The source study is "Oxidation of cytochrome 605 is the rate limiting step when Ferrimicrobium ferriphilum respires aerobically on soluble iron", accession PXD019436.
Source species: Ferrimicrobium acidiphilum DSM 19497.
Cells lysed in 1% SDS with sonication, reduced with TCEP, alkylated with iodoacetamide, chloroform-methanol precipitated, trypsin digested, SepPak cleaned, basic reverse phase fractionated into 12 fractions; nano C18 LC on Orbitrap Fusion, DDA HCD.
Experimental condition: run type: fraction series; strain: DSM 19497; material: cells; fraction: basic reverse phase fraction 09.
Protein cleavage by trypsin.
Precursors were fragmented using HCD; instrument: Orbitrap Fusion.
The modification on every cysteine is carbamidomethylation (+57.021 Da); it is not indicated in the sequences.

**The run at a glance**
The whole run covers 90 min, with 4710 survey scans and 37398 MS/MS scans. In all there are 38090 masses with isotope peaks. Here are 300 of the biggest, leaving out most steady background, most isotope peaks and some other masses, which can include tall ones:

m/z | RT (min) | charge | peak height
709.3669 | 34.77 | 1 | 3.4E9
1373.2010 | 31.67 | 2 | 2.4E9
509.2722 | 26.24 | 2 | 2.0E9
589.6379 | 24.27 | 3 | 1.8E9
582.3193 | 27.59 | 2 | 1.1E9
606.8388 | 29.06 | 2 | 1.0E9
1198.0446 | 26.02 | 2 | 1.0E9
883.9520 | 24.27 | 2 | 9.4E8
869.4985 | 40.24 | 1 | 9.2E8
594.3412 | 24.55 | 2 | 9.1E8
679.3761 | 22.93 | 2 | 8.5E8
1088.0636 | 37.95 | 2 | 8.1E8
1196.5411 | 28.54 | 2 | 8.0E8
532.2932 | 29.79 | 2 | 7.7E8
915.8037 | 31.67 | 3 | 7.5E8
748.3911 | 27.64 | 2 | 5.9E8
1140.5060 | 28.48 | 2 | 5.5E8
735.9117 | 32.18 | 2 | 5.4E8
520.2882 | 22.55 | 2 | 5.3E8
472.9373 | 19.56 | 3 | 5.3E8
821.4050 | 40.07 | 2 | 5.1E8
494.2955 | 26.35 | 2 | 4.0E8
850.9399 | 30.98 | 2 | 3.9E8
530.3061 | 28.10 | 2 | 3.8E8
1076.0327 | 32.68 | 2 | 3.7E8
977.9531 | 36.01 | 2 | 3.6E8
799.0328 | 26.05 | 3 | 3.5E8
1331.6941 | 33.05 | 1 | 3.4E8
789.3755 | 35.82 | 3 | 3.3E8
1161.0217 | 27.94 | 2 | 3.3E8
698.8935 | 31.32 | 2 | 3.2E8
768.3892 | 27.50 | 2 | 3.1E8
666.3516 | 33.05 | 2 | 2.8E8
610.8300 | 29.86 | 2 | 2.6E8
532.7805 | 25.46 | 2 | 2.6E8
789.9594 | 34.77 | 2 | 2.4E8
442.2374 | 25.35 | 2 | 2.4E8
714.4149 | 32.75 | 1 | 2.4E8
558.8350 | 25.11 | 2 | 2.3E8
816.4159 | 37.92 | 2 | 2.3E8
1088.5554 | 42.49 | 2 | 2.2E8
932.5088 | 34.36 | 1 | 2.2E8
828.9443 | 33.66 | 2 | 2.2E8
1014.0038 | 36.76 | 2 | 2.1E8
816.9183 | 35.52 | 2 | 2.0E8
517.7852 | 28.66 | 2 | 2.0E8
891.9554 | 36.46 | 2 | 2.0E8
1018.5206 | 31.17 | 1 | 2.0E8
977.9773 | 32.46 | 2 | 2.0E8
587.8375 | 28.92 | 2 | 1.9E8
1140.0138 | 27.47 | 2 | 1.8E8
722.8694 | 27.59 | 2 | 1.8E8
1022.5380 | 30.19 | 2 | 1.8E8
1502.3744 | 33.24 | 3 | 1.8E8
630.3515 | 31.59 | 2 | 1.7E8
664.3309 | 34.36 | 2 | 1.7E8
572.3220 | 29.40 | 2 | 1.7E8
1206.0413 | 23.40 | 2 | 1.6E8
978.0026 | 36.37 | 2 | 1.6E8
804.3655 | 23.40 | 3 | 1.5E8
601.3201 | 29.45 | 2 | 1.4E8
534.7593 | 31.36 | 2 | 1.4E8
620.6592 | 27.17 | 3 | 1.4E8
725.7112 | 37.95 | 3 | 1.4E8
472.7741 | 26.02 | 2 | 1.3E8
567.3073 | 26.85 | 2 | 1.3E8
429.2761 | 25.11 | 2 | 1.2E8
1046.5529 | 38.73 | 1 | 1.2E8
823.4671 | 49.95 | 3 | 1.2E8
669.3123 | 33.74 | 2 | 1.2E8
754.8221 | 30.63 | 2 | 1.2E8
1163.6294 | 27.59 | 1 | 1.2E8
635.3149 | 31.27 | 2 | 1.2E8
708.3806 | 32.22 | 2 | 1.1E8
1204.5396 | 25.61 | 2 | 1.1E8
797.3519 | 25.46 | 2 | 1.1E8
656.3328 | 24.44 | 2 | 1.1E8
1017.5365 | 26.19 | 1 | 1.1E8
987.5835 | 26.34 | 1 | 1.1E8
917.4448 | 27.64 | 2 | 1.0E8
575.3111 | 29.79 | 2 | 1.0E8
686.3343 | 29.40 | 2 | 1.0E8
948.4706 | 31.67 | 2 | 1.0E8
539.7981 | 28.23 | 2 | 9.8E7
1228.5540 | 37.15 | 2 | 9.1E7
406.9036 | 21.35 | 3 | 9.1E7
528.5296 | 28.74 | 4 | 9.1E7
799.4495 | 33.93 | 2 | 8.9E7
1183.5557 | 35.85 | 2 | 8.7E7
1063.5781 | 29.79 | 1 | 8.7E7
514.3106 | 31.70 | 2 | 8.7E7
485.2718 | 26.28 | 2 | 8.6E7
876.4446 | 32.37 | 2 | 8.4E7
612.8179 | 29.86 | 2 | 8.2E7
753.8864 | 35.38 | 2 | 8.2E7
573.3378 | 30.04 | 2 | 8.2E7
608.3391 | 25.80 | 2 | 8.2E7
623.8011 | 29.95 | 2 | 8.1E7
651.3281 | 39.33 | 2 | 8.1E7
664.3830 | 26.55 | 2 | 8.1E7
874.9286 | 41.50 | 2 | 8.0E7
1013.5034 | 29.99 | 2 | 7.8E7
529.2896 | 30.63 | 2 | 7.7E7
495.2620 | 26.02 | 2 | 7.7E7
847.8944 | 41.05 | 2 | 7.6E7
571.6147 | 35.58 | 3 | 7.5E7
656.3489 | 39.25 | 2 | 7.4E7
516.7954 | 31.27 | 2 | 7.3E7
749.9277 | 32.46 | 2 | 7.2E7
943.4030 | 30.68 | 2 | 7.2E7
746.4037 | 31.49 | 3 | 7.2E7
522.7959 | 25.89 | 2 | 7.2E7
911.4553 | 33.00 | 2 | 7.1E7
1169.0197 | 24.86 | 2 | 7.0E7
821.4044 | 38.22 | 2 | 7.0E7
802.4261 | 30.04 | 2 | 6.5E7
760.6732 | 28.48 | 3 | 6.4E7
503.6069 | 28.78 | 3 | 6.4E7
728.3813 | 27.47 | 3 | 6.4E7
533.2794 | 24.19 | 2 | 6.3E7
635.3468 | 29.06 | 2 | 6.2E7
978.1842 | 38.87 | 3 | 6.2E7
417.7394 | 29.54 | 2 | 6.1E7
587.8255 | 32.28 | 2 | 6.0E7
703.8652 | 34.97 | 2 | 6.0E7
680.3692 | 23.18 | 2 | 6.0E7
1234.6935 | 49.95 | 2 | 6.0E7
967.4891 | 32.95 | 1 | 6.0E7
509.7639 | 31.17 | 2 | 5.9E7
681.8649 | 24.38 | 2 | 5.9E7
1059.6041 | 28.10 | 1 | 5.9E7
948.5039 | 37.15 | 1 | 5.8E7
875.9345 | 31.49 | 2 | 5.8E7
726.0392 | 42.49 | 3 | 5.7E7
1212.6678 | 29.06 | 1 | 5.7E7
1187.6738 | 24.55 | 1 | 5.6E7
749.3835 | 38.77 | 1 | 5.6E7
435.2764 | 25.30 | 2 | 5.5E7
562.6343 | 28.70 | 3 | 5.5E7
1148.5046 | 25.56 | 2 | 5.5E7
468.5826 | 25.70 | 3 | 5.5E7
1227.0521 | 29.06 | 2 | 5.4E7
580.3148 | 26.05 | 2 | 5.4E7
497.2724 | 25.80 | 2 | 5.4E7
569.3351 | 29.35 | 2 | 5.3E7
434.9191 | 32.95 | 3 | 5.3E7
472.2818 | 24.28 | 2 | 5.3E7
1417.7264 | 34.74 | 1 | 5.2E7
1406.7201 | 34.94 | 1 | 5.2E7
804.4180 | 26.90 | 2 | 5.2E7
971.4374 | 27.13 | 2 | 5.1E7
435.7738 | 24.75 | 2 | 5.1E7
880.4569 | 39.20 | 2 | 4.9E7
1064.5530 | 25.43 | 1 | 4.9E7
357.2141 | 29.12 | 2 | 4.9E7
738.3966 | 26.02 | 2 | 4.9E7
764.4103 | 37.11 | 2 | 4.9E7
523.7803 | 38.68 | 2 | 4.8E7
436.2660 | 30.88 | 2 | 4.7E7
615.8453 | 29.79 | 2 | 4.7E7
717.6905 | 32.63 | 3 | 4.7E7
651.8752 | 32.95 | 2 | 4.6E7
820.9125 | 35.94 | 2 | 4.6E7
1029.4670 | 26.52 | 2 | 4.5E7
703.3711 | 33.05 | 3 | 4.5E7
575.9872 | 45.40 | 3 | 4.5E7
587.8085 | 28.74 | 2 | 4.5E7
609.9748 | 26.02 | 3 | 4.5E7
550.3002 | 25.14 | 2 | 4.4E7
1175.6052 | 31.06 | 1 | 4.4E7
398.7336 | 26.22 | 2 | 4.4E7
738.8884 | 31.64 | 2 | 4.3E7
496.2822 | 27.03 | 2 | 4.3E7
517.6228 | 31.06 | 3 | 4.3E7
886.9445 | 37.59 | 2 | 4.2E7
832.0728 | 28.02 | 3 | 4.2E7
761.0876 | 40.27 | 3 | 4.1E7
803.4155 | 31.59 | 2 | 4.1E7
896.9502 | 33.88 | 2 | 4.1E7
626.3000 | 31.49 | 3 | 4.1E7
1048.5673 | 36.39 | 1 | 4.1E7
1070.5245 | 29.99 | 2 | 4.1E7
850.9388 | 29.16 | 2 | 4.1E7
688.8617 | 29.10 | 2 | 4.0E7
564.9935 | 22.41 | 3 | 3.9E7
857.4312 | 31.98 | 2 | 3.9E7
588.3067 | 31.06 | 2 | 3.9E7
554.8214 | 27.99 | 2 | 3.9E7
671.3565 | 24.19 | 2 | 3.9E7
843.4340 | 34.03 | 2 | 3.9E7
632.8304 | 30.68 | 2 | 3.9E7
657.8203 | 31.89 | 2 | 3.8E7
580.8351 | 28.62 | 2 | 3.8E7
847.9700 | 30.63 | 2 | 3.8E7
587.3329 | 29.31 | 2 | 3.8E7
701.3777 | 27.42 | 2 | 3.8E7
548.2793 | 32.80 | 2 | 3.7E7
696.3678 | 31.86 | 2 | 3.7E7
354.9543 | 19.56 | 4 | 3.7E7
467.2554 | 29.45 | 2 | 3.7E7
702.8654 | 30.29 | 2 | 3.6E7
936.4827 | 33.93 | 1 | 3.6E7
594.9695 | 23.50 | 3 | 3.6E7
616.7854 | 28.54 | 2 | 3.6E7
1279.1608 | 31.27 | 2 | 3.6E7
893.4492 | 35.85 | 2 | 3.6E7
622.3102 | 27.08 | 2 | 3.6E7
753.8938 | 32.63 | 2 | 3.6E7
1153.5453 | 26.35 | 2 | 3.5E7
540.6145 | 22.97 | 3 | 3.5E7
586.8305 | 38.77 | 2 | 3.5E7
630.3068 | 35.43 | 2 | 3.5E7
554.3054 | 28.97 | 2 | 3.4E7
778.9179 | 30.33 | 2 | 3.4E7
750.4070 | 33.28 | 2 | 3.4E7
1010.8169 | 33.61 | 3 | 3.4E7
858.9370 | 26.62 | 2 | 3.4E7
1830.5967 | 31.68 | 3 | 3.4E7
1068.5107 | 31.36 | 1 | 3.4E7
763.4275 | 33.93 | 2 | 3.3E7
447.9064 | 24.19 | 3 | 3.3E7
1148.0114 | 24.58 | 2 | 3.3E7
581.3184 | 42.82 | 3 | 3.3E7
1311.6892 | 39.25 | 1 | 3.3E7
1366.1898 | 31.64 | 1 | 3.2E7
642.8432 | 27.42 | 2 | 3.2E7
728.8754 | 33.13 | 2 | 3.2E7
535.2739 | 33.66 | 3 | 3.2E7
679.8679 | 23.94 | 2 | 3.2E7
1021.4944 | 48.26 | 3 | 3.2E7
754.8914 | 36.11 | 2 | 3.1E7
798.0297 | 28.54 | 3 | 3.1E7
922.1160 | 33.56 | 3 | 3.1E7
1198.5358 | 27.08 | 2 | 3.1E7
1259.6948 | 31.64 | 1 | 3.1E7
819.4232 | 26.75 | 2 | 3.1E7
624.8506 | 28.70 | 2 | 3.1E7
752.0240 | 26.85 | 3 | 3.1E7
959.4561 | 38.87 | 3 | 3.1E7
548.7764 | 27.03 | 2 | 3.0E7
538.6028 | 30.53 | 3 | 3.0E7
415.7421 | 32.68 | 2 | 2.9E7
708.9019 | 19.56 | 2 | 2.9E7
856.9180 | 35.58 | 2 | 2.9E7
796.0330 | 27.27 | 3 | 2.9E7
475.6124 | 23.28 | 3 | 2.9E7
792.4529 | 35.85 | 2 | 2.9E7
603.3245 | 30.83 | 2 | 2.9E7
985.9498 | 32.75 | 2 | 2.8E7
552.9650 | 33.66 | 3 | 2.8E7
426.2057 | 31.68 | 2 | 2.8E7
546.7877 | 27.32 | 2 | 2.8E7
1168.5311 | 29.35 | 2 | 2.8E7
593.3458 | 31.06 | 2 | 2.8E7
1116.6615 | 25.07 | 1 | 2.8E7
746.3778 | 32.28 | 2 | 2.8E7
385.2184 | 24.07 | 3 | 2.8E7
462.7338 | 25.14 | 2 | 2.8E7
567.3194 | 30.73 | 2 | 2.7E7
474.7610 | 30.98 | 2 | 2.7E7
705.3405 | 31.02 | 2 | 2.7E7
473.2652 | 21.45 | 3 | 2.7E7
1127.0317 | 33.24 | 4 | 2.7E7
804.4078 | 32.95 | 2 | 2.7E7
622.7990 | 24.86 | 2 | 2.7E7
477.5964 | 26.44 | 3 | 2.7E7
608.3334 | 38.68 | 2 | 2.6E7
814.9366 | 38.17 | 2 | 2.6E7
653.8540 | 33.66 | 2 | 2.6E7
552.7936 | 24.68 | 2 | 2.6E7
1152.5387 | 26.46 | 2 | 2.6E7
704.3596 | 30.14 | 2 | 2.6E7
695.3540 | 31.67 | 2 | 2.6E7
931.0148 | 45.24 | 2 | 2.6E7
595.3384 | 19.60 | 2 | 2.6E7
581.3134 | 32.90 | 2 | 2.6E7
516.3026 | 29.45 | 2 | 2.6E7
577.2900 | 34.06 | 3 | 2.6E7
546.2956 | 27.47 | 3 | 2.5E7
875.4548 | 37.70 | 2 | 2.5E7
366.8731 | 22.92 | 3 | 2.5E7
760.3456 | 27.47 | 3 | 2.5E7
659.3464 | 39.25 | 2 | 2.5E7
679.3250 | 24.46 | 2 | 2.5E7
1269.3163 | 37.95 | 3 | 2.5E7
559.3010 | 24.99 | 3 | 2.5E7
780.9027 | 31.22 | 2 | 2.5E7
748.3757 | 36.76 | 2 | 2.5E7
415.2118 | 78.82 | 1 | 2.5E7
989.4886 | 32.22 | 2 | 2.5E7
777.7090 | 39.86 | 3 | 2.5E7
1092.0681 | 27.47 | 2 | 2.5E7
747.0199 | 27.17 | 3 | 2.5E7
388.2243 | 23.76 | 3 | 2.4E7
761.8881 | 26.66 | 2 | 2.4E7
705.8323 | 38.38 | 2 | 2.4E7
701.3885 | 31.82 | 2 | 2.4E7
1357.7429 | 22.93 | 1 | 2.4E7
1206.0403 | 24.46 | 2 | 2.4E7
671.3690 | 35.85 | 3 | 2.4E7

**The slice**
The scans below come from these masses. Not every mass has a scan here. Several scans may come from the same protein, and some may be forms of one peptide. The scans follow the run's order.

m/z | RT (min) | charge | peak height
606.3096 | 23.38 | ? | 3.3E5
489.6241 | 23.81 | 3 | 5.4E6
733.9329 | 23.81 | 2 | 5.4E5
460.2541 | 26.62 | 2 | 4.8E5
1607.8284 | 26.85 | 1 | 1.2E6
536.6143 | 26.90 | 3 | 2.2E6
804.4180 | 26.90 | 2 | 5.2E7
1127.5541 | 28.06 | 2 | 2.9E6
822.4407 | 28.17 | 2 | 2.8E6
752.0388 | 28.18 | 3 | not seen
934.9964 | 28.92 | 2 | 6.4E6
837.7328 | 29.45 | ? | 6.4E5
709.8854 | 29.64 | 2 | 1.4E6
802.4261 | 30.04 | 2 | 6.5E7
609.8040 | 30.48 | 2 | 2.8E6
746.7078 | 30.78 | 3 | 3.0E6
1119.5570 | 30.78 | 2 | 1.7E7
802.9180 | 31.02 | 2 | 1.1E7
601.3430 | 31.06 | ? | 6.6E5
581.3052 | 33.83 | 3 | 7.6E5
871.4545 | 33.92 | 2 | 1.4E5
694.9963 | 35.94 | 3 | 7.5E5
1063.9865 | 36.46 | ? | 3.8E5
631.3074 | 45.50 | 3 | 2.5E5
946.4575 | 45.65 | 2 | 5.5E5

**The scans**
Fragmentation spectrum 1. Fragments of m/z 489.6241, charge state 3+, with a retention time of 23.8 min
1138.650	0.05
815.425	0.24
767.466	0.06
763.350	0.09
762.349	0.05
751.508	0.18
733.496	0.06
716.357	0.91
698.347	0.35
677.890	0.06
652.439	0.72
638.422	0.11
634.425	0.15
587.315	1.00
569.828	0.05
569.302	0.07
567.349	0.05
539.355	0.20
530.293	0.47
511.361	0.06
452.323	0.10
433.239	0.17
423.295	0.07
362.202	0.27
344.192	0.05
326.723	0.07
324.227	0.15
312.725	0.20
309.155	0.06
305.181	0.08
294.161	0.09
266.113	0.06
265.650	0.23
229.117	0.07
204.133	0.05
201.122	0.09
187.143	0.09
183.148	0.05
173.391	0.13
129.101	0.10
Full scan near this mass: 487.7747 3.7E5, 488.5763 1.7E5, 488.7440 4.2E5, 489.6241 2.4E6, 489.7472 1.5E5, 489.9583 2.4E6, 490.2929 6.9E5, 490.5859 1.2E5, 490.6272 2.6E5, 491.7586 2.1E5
Shortlist:
  LSKPILVEGPAGTGK (firm)
Assigned peaks:
* 129.101 = y1-H2O
* 201.122 = b2
* 204.133 = y2
* 229.117 = int(VE)
* 265.650 = y6²⁺
* 294.161 = y7²⁺
* 305.181 = y3
* 324.227 = int(PIL)
* 326.723 = b6²⁺
* 344.192 = y4-H2O
* 362.202 = y4
* 423.295 = int(PILV)
* 433.239 = y5
* 452.323 = int(KPIL)
* 511.361 = a5
* 530.293 = y6
* 539.355 = b5
* 569.302 = y7-H2O
* 569.828 = y12²⁺
* 587.315 = y7
* 634.425 = b6-H2O
* 652.439 = b6
* 698.347 = y8-H2O
* 716.357 = y8
* 733.496 = b7-H2O
* 751.508 = b7
* 815.425 = y9
* 1138.650 = y12

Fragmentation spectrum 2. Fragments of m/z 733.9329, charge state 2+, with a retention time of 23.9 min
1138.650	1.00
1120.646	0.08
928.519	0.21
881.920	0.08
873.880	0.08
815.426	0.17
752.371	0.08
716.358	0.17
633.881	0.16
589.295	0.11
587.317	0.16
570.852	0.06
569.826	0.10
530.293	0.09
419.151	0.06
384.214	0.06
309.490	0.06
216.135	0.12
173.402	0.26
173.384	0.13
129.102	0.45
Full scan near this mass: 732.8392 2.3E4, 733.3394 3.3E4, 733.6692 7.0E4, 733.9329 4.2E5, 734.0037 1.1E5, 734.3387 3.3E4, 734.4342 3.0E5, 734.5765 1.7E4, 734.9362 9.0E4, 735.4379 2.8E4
Same neutral mass as scan 1, in a different charge state and at about the same time. Recurring here: that scan's y6, y7, y8, y9, y12 and y12²⁺.
Shortlist:
  LSKPILVEGPAGTGK (firm)
Assigned peaks:
* 129.102 = y1-H2O
* 216.135 = int(SK)
* 530.293 = y6
* 569.826 = y12²⁺
* 587.317 = y7
* 633.881 = y13²⁺
* 716.358 = y8
* 815.426 = y9
* 928.519 = y10
* 1120.646 = y12-H2O
* 1138.650 = y12

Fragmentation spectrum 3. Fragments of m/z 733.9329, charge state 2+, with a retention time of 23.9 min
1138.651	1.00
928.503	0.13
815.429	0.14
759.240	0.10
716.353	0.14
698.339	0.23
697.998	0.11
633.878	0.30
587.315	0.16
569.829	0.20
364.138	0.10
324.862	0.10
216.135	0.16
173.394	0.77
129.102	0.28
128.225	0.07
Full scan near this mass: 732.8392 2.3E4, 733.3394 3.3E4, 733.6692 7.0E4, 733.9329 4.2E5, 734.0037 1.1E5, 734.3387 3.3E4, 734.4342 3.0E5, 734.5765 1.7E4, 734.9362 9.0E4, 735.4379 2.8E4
Same precursor as scan 2 and at about the same time. Shared peaks include that scan's y7, y8, y9, y10, y12, y12²⁺ and y13²⁺.
Shortlist:
  LSKPILVEGPAGTGK (good)
Assigned peaks:
* 129.102 = y1-H2O
* 216.135 = int(SK)
* 569.829 = y12²⁺
* 587.315 = y7
* 633.878 = y13²⁺
* 698.339 = y8-H2O
* 716.353 = y8
* 815.429 = y9
* 928.503 = y10
* 1138.651 = y12

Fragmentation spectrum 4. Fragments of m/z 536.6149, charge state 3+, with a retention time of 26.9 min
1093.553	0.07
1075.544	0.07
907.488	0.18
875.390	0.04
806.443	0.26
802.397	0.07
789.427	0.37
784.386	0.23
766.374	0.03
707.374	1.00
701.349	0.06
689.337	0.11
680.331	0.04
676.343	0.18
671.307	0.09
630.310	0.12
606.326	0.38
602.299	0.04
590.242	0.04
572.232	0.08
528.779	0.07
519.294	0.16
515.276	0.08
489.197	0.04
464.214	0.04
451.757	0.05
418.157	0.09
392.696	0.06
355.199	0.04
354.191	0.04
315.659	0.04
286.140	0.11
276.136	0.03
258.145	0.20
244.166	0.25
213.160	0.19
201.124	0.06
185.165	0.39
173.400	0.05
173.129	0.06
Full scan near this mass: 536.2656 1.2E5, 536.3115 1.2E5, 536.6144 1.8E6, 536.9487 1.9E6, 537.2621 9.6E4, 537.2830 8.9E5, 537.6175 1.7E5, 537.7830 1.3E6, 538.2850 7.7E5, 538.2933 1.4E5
Shortlist:
  VISSQDATVTSFQPK (firm)
Assigned peaks:
* 173.129 = int(IS-CO)
* 185.165 = a2
* 201.124 = int(IS)
* 213.160 = b2
* 244.166 = y2
* 276.136 = int(FQ)
* 354.191 = y6²⁺
* 355.199 = y3-NH3
* 418.157 = int(SSQD)
* 464.214 = int(TSFQ)
* 519.294 = y4
* 606.326 = y5
* 630.310 = b6
* 689.337 = y13-H2O²⁺
* 701.349 = b7
* 707.374 = y6
* 784.386 = b8-H2O
* 802.397 = b8
* 806.443 = y7
* 907.488 = y8
* 1075.544 = y10-H2O
* 1093.553 = y10

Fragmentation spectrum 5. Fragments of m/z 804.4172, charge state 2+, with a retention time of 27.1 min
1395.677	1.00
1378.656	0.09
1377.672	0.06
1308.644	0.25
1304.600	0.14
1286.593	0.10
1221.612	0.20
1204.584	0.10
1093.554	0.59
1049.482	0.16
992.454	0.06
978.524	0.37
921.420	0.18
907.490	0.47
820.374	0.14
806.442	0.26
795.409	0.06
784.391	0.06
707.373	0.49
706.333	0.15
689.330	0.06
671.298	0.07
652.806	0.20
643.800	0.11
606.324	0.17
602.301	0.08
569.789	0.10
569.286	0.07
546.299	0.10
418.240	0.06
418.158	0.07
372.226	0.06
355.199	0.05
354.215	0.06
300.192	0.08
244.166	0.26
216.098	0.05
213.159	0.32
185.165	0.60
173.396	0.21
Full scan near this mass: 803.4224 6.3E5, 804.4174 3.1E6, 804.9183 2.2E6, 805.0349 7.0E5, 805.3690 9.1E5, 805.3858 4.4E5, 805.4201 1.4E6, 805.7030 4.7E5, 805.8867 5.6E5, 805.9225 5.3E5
Same neutral mass as scan 4, at another charge and at about the same time. Shared peaks include scan 4's b2, y2, y5, y6, y7, y8 and y10.
Shortlist:
  VISSQDATVTSFQPK (firm)
Assigned peaks:
* 185.165 = a2
* 213.159 = b2
* 216.098 = int(SQ)
* 244.166 = y2
* 300.192 = b3
* 354.215 = y3-H2O
* 355.199 = y3-NH3
* 372.226 = y3
* 418.158 = int(SSQD)
* 602.301 = y11-H2O²⁺
* 606.324 = y5
* 689.330 = y13-H2O²⁺
* 707.373 = y6
* 784.391 = b8-H2O
* 795.409 = precursor-H2O²⁺
* 806.442 = y7
* 907.490 = y8
* 978.524 = y9
* 1093.554 = y10
* 1204.584 = y11-NH3
* 1221.612 = y11
* 1308.644 = y12
* 1377.672 = y13-H2O
* 1378.656 = y13-NH3
* 1395.677 = y13

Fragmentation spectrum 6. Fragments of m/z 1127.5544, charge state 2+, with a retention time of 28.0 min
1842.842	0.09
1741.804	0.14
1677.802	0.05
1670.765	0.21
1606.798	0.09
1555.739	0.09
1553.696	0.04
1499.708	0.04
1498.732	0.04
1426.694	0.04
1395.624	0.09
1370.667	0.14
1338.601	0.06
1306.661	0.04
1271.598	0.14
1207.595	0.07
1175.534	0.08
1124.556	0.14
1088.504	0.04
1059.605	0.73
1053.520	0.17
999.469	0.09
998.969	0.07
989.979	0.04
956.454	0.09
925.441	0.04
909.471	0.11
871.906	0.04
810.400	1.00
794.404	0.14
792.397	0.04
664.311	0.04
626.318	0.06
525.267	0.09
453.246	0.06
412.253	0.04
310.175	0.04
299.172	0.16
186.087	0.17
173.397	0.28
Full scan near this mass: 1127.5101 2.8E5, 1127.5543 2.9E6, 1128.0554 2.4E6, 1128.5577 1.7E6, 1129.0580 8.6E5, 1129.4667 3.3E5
Shortlist:
  GQILTAN(+0.98)GQVM(+15.99)AGSVPSTSQYK (firm)
Assigned peaks:
* 186.087 = b2
* 299.172 = b3
* 310.175 = y2
* 412.253 = b4
* 525.267 = y4
* 626.318 = y5
* 792.397 = y7-H2O
* 810.400 = y7
* 909.471 = y8
* 1053.520 = y10
* 1124.556 = y11
* 1207.595 = y12-CH4SO
* 1271.598 = y12
* 1306.661 = y13-CH4SO
* 1370.667 = y13
* 1426.694 = b15-H2O
* 1498.732 = y14
* 1555.739 = y15
* 1670.765 = y16
* 1677.802 = y17-CH4SO
* 1741.804 = y17
* 1842.842 = y18

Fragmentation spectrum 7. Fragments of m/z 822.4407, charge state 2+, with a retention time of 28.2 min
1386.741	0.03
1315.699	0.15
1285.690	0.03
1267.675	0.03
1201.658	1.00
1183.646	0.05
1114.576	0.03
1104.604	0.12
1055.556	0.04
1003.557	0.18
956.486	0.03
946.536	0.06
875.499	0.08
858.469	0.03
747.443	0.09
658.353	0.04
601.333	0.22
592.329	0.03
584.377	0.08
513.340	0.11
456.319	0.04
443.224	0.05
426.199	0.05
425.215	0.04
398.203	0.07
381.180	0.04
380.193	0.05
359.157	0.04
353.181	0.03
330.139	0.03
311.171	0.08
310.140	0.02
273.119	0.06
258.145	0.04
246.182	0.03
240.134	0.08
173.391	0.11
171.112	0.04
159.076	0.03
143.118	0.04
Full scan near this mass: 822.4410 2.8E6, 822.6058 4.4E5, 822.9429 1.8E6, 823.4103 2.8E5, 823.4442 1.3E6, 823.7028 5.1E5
Shortlist:
  GLSANPTGAQYAGPIVK (firm)
Assigned peaks:
* 143.118 = a2
* 159.076 = int(SA)
* 171.112 = b2
* 240.134 = b3-H2O
* 246.182 = y2
* 258.145 = b3
* 273.119 = int(SAN)
* 311.171 = b4-H2O
* 425.215 = b5-H2O
* 426.199 = b5-NH3
* 443.224 = b5
* 456.319 = y4
* 513.340 = y5
* 584.377 = y6
* 592.329 = y12-H2O²⁺
* 601.333 = y12²⁺
* 658.353 = y13²⁺
* 747.443 = y7
* 858.469 = y8-NH3
* 875.499 = y8
* 946.536 = y9
* 1003.557 = y10
* 1104.604 = y11
* 1183.646 = y12-H2O
* 1201.658 = y12
* 1315.699 = y13
* 1386.741 = y14

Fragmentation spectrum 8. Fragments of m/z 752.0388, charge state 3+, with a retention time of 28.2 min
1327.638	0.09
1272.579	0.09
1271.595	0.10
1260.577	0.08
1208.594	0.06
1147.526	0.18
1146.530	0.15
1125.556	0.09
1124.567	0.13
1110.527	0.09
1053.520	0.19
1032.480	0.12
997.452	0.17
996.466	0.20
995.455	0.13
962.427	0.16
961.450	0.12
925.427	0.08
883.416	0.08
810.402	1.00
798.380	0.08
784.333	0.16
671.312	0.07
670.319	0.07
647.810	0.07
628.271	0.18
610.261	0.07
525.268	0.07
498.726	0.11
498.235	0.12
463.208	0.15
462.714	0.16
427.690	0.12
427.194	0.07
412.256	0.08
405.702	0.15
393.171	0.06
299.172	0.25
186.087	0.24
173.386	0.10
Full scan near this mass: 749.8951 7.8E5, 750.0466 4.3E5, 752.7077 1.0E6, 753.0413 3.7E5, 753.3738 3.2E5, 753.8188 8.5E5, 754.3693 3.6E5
The same neutral mass as scan 6, in a different charge state and at about the same time. Shared peaks include that scan's b2, b3, b4, y4, y7, y10, y11 and y12.
Shortlist:
  GQILTAN(+0.98)GQVM(+15.99)AGSVPSTSQYK (good)
Assigned peaks:
* 186.087 = b2
* 299.172 = b3
* 405.702 = y7²⁺
* 412.256 = b4
* 525.268 = y4
* 810.402 = y7
* 1053.520 = y10
* 1124.567 = y11
* 1271.595 = y12
* 1327.638 = b14-H2O

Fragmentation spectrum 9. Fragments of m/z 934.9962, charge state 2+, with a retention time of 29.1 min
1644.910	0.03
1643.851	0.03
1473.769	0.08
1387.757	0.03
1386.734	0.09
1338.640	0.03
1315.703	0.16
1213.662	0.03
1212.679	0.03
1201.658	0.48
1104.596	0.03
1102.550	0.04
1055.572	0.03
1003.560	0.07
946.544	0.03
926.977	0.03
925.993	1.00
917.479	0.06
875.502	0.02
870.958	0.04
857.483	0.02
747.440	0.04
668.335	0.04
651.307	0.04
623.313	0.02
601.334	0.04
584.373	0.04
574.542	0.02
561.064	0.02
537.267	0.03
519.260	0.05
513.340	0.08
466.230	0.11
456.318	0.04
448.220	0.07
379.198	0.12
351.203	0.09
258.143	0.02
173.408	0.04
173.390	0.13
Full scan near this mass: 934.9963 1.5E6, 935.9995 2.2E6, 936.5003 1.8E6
Against scan 7, this peptide measures about 225.11 Da heavier. Shared peaks include that scan's y8, y9, y10, y11, y12, y12²⁺, y13 and y14. Shifted by that mass: scan 7's b5 to 668.335 (b7 here).
Shortlist:
  QPGLSANPTGAQYAGPIVK (firm)
Assigned peaks:
* 258.143 = int(GLS)
* 379.198 = b4-NH3
* 456.318 = y4
* 466.230 = b5-NH3
* 513.340 = y5
* 537.267 = b6-NH3
* 584.373 = y6
* 601.334 = y12²⁺
* 651.307 = b7-NH3
* 668.335 = b7
* 747.440 = y7
* 870.958 = y18²⁺
* 875.502 = y8
* 925.993 = precursor-H2O²⁺
* 946.544 = y9
* 1003.560 = y10
* 1104.596 = y11
* 1201.658 = y12
* 1315.703 = y13
* 1338.640 = b14-H2O
* 1386.734 = y14
* 1473.769 = y15
* 1643.851 = y17

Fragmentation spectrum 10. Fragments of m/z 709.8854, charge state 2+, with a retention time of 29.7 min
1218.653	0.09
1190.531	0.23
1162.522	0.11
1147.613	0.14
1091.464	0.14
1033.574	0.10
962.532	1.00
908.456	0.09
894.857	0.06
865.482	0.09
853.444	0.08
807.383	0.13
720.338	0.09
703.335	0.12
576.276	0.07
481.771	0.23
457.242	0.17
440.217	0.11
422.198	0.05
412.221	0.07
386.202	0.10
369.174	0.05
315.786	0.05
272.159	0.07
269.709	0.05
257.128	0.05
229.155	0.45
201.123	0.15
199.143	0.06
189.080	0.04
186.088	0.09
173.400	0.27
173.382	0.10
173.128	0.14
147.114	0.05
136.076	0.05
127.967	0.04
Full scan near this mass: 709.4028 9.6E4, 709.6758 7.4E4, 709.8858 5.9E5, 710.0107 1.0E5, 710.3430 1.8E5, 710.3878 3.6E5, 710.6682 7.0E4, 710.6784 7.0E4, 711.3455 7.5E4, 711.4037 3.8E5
Shortlist:
  SLANAPGNYSAIIK (good)
Assigned peaks:
* 136.076 = imm. Y
* 147.114 = y1
* 173.128 = a2
* 186.088 = int(AN)
* 201.123 = b2
* 272.159 = b3
* 369.174 = b4-NH3
* 386.202 = b4
* 440.217 = b5-NH3
* 457.242 = b5
* 481.771 = y9²⁺
* 865.482 = y8
* 962.532 = y9
* 1033.574 = y10
* 1147.613 = y11
* 1218.653 = y12

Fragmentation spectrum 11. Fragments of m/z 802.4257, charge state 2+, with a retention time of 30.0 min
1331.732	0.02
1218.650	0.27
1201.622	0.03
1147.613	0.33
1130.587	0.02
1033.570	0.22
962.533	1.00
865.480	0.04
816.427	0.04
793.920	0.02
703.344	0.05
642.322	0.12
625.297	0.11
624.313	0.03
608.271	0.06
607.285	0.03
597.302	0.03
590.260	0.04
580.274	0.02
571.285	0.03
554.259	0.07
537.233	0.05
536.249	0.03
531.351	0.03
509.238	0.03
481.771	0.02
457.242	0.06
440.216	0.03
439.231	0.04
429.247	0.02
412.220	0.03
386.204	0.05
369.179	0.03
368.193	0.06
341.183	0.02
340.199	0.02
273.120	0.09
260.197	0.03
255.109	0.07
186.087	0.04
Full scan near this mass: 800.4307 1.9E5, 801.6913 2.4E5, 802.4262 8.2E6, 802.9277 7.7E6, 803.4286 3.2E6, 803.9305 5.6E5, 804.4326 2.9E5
Compared with scan 10, this peptide measures about 185.08 Da heavier. The peaks in common include scan 10's y8, y9, y9²⁺, y10, y11 and y12. Shifted by that mass: that scan's b2 to 386.204 (b4 here), b3 to 457.242 (b5 here), b4 to 571.285 (b6 here), b5 to 642.322 (b7 here).
Shortlist:
  ANSLANAPGNYSAIIK (firm)
Assigned peaks:
* 186.087 = b2
* 255.109 = b3-H2O
* 260.197 = y2
* 273.120 = b3
* 368.193 = b4-H2O
* 369.179 = b4-NH3
* 386.204 = b4
* 429.247 = a5
* 439.231 = b5-H2O
* 440.216 = b5-NH3
* 457.242 = b5
* 481.771 = y9²⁺
* 531.351 = y5
* 554.259 = b6-NH3
* 571.285 = b6
* 590.260 = int(PGNYSA)
* 624.313 = b7-H2O
* 625.297 = b7-NH3
* 642.322 = b7
* 793.920 = precursor-NH3²⁺
* 865.480 = y8
* 962.533 = y9
* 1033.570 = y10
* 1130.587 = y11-NH3
* 1147.613 = y11
* 1201.622 = y12-NH3
* 1218.650 = y12
* 1331.732 = y13

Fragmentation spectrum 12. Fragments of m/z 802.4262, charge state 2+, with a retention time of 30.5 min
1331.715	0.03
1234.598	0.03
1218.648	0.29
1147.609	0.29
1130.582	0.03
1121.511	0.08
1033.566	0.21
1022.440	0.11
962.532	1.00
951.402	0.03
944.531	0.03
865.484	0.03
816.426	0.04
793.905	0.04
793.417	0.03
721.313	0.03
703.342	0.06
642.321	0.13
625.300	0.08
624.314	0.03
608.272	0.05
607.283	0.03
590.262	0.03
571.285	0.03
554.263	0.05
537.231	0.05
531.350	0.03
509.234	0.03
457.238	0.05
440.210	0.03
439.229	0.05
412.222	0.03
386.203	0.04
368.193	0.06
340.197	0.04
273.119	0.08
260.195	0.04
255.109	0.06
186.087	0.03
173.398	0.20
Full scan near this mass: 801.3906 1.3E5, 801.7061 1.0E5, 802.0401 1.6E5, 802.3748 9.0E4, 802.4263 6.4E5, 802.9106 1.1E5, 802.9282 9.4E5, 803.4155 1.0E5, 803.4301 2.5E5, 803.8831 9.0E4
Same precursor as scan 11 and at about the same time. Shared peaks include that scan's b7, y2, y5, y8, y9, y10, y11 and y12.
Shortlist:
  ANSLANAPGNYSAIIK (firm)
Assigned peaks:
* 186.087 = b2
* 255.109 = b3-H2O
* 260.195 = y2
* 273.119 = b3
* 368.193 = b4-H2O
* 386.203 = b4
* 439.229 = b5-H2O
* 440.210 = b5-NH3
* 457.238 = b5
* 531.350 = y5
* 571.285 = b6
* 624.314 = b7-H2O
* 625.300 = b7-NH3
* 642.321 = b7
* 793.417 = precursor-H2O²⁺
* 793.905 = precursor-NH3²⁺
* 865.484 = y8
* 962.532 = y9
* 1033.566 = y10
* 1130.582 = y11-NH3
* 1147.609 = y11
* 1218.648 = y12

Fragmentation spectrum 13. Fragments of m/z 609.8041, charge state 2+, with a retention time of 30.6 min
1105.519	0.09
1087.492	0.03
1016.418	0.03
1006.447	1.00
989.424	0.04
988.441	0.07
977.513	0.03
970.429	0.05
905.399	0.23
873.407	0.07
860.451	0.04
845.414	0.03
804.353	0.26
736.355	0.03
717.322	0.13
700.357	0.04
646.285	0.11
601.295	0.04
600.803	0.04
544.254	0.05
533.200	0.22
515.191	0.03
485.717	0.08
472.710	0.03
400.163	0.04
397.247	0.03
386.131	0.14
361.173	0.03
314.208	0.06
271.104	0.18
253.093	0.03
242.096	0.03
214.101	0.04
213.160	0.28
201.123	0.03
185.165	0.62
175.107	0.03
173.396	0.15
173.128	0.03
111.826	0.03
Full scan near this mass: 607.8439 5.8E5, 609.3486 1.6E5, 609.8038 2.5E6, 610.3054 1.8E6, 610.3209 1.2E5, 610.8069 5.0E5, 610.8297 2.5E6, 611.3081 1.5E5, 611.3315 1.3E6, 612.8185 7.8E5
Shortlist:
  IVTTSAIFDHD (firm)
Assigned peaks:
* 173.128 = int(VT-CO)
* 185.165 = a2
* 201.123 = int(VT)
* 213.160 = b2
* 253.093 = y2-H2O
* 271.104 = y2
* 314.208 = b3
* 361.173 = int(TTSA)
* 386.131 = y3
* 397.247 = b4-H2O
* 400.163 = int(FDH)
* 515.191 = y4-H2O
* 533.200 = y4
* 544.254 = y10-H2O²⁺
* 600.803 = precursor-H2O²⁺
* 601.295 = precursor-NH3²⁺
* 646.285 = y5
* 717.322 = y6
* 804.353 = y7
* 905.399 = y8
* 988.441 = y9-H2O
* 1006.447 = y9
* 1105.519 = y10

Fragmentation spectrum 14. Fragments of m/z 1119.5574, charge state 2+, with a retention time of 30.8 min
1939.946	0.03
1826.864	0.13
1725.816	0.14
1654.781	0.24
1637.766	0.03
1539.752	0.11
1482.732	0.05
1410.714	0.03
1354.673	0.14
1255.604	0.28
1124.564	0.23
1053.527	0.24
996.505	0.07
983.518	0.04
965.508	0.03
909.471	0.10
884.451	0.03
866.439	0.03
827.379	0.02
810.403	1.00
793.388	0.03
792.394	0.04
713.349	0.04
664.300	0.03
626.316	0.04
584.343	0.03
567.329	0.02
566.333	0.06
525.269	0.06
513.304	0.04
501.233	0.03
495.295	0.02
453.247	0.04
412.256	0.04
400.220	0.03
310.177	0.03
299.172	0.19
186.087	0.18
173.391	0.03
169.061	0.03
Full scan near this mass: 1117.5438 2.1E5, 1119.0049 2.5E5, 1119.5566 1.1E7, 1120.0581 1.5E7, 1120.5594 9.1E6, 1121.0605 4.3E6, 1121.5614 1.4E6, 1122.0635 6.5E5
Compared with scan 6, this peptide measures about 15.99 Da lighter. Shared peaks include that scan's b4, y2, y4, y5, y7, y8, y10 and y11. Shifted by that mass: scan 6's y12 to 1255.604, y13 to 1354.673, y14 to 1482.732, y15 to 1539.752, y16 to 1654.781.
Shortlist:
  GQILTAN(+0.98)GQVMAGSVPSTSQYK (firm)
Assigned peaks:
* 169.061 = b2-NH3
* 186.087 = b2
* 299.172 = b3
* 310.177 = y2
* 412.256 = b4
* 495.295 = b5-H2O
* 501.233 = int(PSTSQ)
* 513.304 = b5
* 525.269 = y4
* 566.333 = b6-H2O
* 584.343 = b6
* 626.316 = y5
* 664.300 = int(PSTSQY)
* 713.349 = y6
* 792.394 = y7-H2O
* 810.403 = y7
* 866.439 = b9-H2O
* 884.451 = b9
* 909.471 = y8
* 965.508 = b10-H2O
* 983.518 = b10
* 996.505 = y9
* 1053.527 = y10
* 1124.564 = y11
* 1255.604 = y12
* 1354.673 = y13
* 1410.714 = b15-H2O
* 1482.732 = y14
* 1539.752 = y15
* 1637.766 = y16-NH3
* 1654.781 = y16
* 1725.816 = y17
* 1826.864 = y18
* 1939.946 = y19

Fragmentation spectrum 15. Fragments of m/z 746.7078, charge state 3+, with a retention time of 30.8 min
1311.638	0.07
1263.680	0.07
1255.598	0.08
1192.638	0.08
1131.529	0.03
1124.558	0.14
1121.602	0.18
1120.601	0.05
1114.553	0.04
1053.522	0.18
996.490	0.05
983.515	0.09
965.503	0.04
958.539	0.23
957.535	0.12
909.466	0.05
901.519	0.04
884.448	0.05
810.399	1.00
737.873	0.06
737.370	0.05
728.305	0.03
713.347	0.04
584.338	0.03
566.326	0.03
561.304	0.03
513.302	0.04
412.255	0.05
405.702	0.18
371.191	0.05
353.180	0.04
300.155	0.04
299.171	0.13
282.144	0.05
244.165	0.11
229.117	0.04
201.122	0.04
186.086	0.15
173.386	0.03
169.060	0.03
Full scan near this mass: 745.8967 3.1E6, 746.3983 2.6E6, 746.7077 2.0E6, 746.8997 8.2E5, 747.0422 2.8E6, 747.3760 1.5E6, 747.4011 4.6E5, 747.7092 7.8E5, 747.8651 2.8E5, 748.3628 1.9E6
Same neutral mass as scan 14, in a different charge state and at about the same time. Recurring here: scan 14's b10, y6, y7, y8, y9, y10, y11 and y12.
Shortlist:
  GQILTAN(+0.98)GQVMAGSVPSTSQYK (fair)
  GQILTANGQ(+0.98)VMAGSVPSTSQYK (speculative)
The peaks do not settle the modification site.
Assigned peaks under the best match:
* 169.060 = b2-NH3
* 186.086 = b2
* 282.144 = b3-NH3
* 299.171 = b3
* 371.191 = int(SVPS)
* 405.702 = y7²⁺
* 412.255 = b4
* 513.302 = b5
* 566.326 = b6-H2O
* 584.338 = b6
* 713.347 = y6
* 810.399 = y7
* 884.448 = b9
* 909.466 = y8
* 965.503 = b10-H2O
* 983.515 = b10
* 996.490 = y9
* 1053.522 = y10
* 1114.553 = b11
* 1124.558 = y11
* 1255.598 = y12
* 1311.638 = b14-H2O

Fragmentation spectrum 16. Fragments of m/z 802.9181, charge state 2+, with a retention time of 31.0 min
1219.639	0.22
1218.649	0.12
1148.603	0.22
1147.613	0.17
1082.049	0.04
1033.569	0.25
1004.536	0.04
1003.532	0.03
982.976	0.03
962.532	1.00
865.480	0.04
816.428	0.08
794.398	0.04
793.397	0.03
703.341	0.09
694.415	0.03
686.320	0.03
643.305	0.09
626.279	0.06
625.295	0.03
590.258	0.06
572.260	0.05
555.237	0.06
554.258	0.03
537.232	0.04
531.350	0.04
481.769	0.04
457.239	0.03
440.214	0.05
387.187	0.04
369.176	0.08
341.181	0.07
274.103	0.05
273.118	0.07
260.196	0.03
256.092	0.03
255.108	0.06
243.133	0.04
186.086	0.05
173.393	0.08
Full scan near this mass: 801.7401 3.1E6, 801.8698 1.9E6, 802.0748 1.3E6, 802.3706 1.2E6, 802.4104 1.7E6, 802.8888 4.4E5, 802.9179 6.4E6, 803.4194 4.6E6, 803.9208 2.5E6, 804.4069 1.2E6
Shortlist:
  AN(+0.98)SLANAPGNYSAIIK (tentative)
Assigned peaks:
* 186.086 = int(AN)
* 256.092 = b3-H2O
* 260.196 = y2
* 274.103 = b3
* 369.176 = b4-H2O
* 387.187 = b4
* 440.214 = b5-H2O
* 481.769 = y9²⁺
* 531.350 = y5
* 554.258 = b6-H2O
* 555.237 = b6-NH3
* 590.258 = int(PGNYSA)
* 625.295 = b7-H2O
* 626.279 = b7-NH3
* 643.305 = b7
* 694.415 = y6
* 794.398 = precursor-NH3²⁺
* 865.480 = y8
* 962.532 = y9
* 1033.569 = y10
* 1147.613 = y11
* 1218.649 = y12

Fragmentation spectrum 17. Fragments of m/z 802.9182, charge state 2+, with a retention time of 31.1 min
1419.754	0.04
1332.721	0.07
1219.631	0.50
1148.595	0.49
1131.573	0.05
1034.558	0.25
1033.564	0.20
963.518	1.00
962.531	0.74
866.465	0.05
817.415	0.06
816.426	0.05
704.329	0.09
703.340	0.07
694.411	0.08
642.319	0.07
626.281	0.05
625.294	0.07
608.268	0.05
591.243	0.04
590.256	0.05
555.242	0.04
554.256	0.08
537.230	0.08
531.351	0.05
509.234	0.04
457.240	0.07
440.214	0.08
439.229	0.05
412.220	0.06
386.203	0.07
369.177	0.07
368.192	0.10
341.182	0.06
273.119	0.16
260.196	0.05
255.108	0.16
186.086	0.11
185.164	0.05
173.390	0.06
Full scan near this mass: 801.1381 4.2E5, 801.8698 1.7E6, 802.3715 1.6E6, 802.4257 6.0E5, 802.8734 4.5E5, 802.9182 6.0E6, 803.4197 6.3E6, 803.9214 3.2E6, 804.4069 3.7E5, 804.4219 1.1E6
Compared with scan 12, this peptide measures about 0.98 Da heavier. Shared peaks include scan 12's b2, b3, b4, b5, b7, y2 and y5. Moved by the same mass: scan 12's y8 to 866.465, y9 to 963.518, y10 to 1034.558, y11 to 1148.595, y12 to 1219.631.
Shortlist:
  ANSLANAPGN(+0.98)YSAIIK (good)
Assigned peaks:
* 186.086 = b2
* 255.108 = b3-H2O
* 260.196 = y2
* 273.119 = b3
* 368.192 = b4-H2O
* 369.177 = b4-NH3
* 386.203 = b4
* 439.229 = b5-H2O
* 440.214 = b5-NH3
* 457.240 = b5
* 531.351 = y5
* 554.256 = b6-NH3
* 591.243 = int(PGN(+0.98)YSA)
* 625.294 = b7-NH3
* 642.319 = b7
* 694.411 = y6
* 866.465 = y8
* 963.518 = y9
* 1034.558 = y10
* 1131.573 = y11-NH3
* 1148.595 = y11
* 1219.631 = y12
* 1332.721 = y13
* 1419.754 = y14

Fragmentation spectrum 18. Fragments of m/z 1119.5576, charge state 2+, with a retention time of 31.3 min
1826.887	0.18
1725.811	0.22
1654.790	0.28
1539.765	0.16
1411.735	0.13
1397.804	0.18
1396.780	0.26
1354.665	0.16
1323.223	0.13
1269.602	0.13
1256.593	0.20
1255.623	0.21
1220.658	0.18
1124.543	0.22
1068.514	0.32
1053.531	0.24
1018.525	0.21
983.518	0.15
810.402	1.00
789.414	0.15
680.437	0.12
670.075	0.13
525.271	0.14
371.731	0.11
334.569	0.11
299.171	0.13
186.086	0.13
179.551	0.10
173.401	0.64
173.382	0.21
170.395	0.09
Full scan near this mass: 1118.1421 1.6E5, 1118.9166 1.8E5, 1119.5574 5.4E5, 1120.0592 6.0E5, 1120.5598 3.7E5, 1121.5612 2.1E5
The same precursor as scan 14. The peaks in common include that scan's y10, y11, y12, y13, y15, y16, y17 and y18.
Shortlist:
  GQILTAN(+0.98)GQVMAGSVPSTSQYK (good)
Assigned peaks:
* 186.086 = b2
* 299.171 = b3
* 525.271 = y4
* 810.402 = y7
* 983.518 = b10
* 1053.531 = y10
* 1124.543 = y11
* 1255.623 = y12
* 1354.665 = y13
* 1539.765 = y15
* 1654.790 = y16
* 1725.811 = y17
* 1826.887 = y18

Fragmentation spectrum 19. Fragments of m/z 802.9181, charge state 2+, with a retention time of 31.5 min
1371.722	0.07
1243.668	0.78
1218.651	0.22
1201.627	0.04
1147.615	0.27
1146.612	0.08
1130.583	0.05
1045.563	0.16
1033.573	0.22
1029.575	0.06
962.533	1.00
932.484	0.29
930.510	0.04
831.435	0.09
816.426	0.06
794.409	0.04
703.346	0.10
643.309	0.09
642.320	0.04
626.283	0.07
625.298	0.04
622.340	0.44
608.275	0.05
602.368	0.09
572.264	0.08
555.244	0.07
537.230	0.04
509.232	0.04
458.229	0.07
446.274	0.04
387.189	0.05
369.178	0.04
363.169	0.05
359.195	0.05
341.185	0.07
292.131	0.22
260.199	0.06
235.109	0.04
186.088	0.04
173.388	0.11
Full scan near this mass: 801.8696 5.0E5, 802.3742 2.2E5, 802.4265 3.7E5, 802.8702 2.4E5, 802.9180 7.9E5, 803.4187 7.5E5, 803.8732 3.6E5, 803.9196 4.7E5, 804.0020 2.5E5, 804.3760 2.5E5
Relative to scan 12, this peptide measures about 0.98 Da heavier. Recurring here: scan 12's y2, y9, y10, y11 and y12. Moved by the same mass: that scan's b4 to 387.189, b5 to 458.229, b6 to 572.264, b7 to 643.309.
Shortlist:
  AN(+0.98)SLANAPGNYSAIIK (good)
Assigned peaks:
* 186.088 = int(AN)
* 260.199 = y2
* 359.195 = a4
* 369.178 = b4-H2O
* 387.189 = b4
* 458.229 = b5
* 555.244 = b6-NH3
* 572.264 = b6
* 625.298 = b7-H2O
* 626.283 = b7-NH3
* 643.309 = b7
* 794.409 = precursor-NH3²⁺
* 962.533 = y9
* 1033.573 = y10
* 1130.583 = y11-NH3
* 1147.615 = y11
* 1201.627 = y12-NH3
* 1218.651 = y12

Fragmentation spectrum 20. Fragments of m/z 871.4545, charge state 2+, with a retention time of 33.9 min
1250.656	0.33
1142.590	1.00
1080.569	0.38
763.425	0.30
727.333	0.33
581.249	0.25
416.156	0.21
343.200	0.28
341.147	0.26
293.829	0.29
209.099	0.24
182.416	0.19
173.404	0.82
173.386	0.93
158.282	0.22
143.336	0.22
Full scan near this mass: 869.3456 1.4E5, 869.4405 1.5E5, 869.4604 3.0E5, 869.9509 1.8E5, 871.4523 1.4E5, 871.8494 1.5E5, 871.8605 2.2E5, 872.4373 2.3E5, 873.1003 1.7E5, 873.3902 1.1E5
Shortlist:
  YSLQAVEAISEKEFK (tentative)
Assigned peaks:
* 1080.569 = y9
* 1250.656 = y11

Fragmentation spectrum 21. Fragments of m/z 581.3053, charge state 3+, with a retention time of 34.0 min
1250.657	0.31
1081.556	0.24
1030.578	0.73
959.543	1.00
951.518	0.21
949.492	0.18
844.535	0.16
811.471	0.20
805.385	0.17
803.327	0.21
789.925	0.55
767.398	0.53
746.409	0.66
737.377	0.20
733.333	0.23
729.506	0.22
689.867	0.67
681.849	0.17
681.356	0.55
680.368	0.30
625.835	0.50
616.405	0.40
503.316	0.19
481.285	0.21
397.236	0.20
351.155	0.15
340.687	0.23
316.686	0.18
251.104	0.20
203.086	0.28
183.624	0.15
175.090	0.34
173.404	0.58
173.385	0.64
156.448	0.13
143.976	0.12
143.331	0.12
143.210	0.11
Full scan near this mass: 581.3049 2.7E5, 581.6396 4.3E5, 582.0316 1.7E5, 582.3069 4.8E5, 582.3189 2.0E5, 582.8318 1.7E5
Shortlist:
  YSLQAVEAISEKEFK (firm)
Assigned peaks:
* 251.104 = b2
* 340.687 = y5²⁺
* 625.835 = y11²⁺
* 680.368 = y5
* 681.356 = y12-NH3²⁺
* 689.867 = y12²⁺
* 746.409 = y13²⁺
* 767.398 = y6
* 789.925 = y14²⁺
* 951.518 = y8
* 1250.657 = y11

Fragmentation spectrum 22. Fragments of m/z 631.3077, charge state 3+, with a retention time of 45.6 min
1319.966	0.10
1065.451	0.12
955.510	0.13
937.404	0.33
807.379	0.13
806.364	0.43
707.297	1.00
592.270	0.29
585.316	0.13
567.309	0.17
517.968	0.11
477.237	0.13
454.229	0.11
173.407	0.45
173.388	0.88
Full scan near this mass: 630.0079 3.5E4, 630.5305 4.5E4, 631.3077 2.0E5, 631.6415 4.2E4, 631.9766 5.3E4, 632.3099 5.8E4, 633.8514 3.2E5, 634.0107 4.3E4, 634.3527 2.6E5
Shortlist:
  EGAITLIEQMVN(+0.98)DSQSR (good)
Assigned peaks:
* 454.229 = b5-H2O
* 477.237 = y4
* 567.309 = b6-H2O
* 592.270 = y5
* 707.297 = y6
* 806.364 = y7
* 937.404 = y8
* 955.510 = b9
* 1065.451 = y9

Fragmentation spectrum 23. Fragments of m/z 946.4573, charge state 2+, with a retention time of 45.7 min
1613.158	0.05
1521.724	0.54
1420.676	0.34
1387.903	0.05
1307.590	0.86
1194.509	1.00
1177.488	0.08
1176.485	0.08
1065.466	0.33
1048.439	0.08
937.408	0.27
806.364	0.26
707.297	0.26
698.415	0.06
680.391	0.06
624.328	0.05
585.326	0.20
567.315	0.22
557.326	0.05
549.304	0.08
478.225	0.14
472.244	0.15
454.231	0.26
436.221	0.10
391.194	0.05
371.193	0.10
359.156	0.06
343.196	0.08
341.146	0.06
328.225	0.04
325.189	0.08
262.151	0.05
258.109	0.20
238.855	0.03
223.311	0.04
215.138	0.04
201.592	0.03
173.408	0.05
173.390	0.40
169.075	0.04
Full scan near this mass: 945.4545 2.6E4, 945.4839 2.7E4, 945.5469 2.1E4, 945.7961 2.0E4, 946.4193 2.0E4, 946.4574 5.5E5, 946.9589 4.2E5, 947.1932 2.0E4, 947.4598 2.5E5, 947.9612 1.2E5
Same neutral mass as scan 22, at another charge and at about the same time. A modification may sit on another residue here, which would move the fragments between the two sites. The peaks in common include that scan's y6, y7, y8 and y9.
Shortlist:
  EGAITLIEQMVNDSQ(+0.98)SR (firm)
Assigned peaks:
* 215.138 = int(IT)
* 258.109 = b3
* 262.151 = y2
* 328.225 = int(ITL)
* 343.196 = a4
* 371.193 = b4
* 391.194 = y3
* 454.231 = b5-H2O
* 472.244 = b5
* 478.225 = y4
* 567.315 = b6-H2O
* 585.326 = b6
* 698.415 = b7
* 707.297 = y6
* 806.364 = y7
* 937.408 = y8
* 1048.439 = y9-NH3
* 1065.466 = y9
* 1177.488 = y10-NH3
* 1194.509 = y10
* 1307.590 = y11
* 1420.676 = y12
* 1521.724 = y13

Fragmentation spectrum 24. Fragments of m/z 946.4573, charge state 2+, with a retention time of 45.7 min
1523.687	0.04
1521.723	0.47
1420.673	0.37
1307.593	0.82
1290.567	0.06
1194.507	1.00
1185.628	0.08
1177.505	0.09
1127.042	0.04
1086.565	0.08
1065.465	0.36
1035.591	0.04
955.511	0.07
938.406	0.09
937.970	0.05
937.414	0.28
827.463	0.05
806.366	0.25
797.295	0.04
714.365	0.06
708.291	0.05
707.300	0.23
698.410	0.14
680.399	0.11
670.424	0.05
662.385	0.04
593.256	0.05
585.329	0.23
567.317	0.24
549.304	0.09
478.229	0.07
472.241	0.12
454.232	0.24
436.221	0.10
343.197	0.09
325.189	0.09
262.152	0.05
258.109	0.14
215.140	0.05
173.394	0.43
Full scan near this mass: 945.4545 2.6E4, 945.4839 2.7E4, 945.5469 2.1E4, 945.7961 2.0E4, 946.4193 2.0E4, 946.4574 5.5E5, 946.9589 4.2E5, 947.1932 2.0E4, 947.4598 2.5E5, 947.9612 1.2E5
The same precursor as scan 23 and at about the same time. Shared peaks include that scan's y6, y7, y8, y9, y10, y11, y12 and y13.
Shortlist:
  EGAITLIEQMVNDSQ(+0.98)SR (good)
Assigned peaks:
* 215.140 = int(IT)
* 258.109 = b3
* 262.152 = y2
* 343.197 = int(GAIT)
* 454.232 = b5-H2O
* 472.241 = b5
* 478.229 = y4
* 567.317 = b6-H2O
* 585.329 = b6
* 593.256 = y5
* 680.399 = b7-H2O
* 698.410 = b7
* 707.300 = y6
* 806.366 = y7
* 937.414 = y8
* 955.511 = b9
* 1065.465 = y9
* 1185.628 = b11
* 1194.507 = y10
* 1290.567 = y11-NH3
* 1307.593 = y11
* 1420.673 = y12
* 1521.723 = y13

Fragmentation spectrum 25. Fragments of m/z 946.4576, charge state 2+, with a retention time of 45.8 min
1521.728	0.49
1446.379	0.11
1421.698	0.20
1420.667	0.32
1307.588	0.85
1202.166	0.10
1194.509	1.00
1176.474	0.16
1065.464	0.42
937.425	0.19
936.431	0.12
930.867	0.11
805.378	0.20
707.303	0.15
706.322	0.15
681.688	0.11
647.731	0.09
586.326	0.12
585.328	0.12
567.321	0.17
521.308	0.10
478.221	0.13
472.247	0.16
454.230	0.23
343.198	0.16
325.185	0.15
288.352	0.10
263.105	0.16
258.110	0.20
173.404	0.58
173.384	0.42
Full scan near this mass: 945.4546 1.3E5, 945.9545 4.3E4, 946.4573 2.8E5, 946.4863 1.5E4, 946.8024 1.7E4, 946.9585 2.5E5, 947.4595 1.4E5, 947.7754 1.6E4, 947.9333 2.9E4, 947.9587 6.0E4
Same precursor as scan 23 and at about the same time. A modification may sit on another residue here, which would move the fragments between the two sites. Shared peaks include that scan's b3, b5, b6, y9, y10, y11, y12 and y13.
Shortlist:
  EGAITLIEQ(+0.98)MVNDSQSR (fair)
  EGAITLIEQMVNDSQ(+0.98)SR (speculative)
The peaks do not settle the modification site.
Assigned peaks under the best match:
* 258.110 = b3
* 343.198 = int(GAIT)
* 454.230 = b5-H2O
* 472.247 = b5
* 567.321 = b6-H2O
* 585.328 = b6
* 706.322 = y6
* 805.378 = y7
* 936.431 = y8
* 1065.464 = y9
* 1176.474 = y10-H2O
* 1194.509 = y10
* 1307.588 = y11
* 1420.667 = y12
* 1521.728 = y13

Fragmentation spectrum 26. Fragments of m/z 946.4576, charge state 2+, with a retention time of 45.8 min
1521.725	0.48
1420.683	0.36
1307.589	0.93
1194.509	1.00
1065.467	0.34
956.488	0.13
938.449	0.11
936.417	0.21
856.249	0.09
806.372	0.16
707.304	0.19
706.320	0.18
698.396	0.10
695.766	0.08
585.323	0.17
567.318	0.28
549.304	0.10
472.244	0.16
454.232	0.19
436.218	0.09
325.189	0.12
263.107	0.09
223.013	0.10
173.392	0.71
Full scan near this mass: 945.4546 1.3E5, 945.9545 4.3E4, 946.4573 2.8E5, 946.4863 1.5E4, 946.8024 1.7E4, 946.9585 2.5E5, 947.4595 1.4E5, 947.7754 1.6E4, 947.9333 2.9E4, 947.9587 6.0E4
Same precursor as scan 23 and at about the same time. A modification may sit on another residue here, which would move the fragments between the two sites. Recurring here: that scan's b5, b6, y9, y10, y11, y12 and y13.
Shortlist:
  EGAITLIEQ(+0.98)MVNDSQSR (tentative)
  EGAITLIEQMVNDSQ(+0.98)SR (speculative)
  EGAITLIEQMVN(+0.98)DSQSR (speculative)
The peaks do not settle the modification site.
Assigned peaks under the best match:
* 454.232 = b5-H2O
* 472.244 = b5
* 567.318 = b6-H2O
* 585.323 = b6
* 698.396 = b7
* 706.320 = y6
* 936.417 = y8
* 956.488 = b9
* 1065.467 = y9
* 1194.509 = y10
* 1307.589 = y11
* 1420.683 = y12
* 1521.725 = y13

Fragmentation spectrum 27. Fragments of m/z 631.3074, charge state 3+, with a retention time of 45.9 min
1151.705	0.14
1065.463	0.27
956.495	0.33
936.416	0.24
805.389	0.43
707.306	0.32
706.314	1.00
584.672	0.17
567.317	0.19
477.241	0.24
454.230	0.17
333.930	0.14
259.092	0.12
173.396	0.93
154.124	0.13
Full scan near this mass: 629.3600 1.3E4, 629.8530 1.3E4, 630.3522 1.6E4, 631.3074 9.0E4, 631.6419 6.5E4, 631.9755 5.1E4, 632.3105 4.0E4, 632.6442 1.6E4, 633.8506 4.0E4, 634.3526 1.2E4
Shortlist:
  EGAITLIEQ(+0.98)MVNDSQSR (good)
Assigned peaks:
* 259.092 = int(EQ(+0.98))
* 454.230 = b5-H2O
* 477.241 = y4
* 567.317 = b6-H2O
* 706.314 = y6
* 805.389 = y7
* 936.416 = y8
* 956.495 = b9
* 1065.463 = y9

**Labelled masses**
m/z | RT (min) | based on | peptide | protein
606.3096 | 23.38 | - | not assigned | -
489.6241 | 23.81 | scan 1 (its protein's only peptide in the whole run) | LSKPILVEGPAGTGK | Replication factor C large subunit (A0A0D8FXW2) (rests on one peptide)
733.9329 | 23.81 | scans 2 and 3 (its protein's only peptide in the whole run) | LSKPILVEGPAGTGK | Replication factor C large subunit (A0A0D8FXW2) (rests on one peptide)
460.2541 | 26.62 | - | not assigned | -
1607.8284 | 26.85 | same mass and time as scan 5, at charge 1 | VISSQDATVTSFQPK | pbpA
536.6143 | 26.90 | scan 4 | VISSQDATVTSFQPK | pbpA
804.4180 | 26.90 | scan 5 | VISSQDATVTSFQPK | pbpA
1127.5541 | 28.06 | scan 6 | GQILTAN(+0.98)GQVM(+15.99)AGSVPSTSQYK | pbpA
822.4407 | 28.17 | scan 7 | GLSANPTGAQYAGPIVK | pbpA
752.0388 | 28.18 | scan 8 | GQILTAN(+0.98)GQVM(+15.99)AGSVPSTSQYK | pbpA
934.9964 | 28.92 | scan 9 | QPGLSANPTGAQYAGPIVK | pbpA
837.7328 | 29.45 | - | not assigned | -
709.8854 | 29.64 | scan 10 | SLANAPGNYSAIIK | pbpA
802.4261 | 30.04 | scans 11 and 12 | ANSLANAPGNYSAIIK | pbpA
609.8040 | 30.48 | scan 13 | IVTTSAIFDHD | pbpA
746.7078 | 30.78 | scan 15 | GQILTAN(+0.98)GQVMAGSVPSTSQYK (site uncertain) | pbpA
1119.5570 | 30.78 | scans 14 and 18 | GQILTAN(+0.98)GQVMAGSVPSTSQYK | pbpA
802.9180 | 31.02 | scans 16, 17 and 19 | ANSLANAPGN(+0.98)YSAIIK | pbpA
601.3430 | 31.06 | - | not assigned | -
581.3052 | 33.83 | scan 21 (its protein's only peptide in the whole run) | YSLQAVEAISEKEFK | Helix-turn-helix domain protein (A0A0D8FUR1) (rests on one peptide)
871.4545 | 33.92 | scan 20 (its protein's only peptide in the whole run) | YSLQAVEAISEKEFK (uncertain) | Helix-turn-helix domain protein (A0A0D8FUR1), if the peptide is right (rests on one peptide)
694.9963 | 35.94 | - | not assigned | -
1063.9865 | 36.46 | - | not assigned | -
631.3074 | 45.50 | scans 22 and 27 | EGAITLIEQ(+0.98)MVNDSQSR | Cell wall synthesis protein Wag31 (A0A0D8FTG4)
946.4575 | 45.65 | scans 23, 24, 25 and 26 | EGAITLIEQMVNDSQ(+0.98)SR | Cell wall synthesis protein Wag31 (A0A0D8FTG4)

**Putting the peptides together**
- Scans 4, 5, 6, 7, 8, 9, 10, 11, 12, 13, 14, 15, 17, 18 and 19: 7 peptides of Penicillin-binding protein A (pbpA, A0A0D8FUB7). These scans cover residues 31-46, 53-74, 219-229, 365-379 and 461-479 of its 490 residues. Scan 16 may belong here too.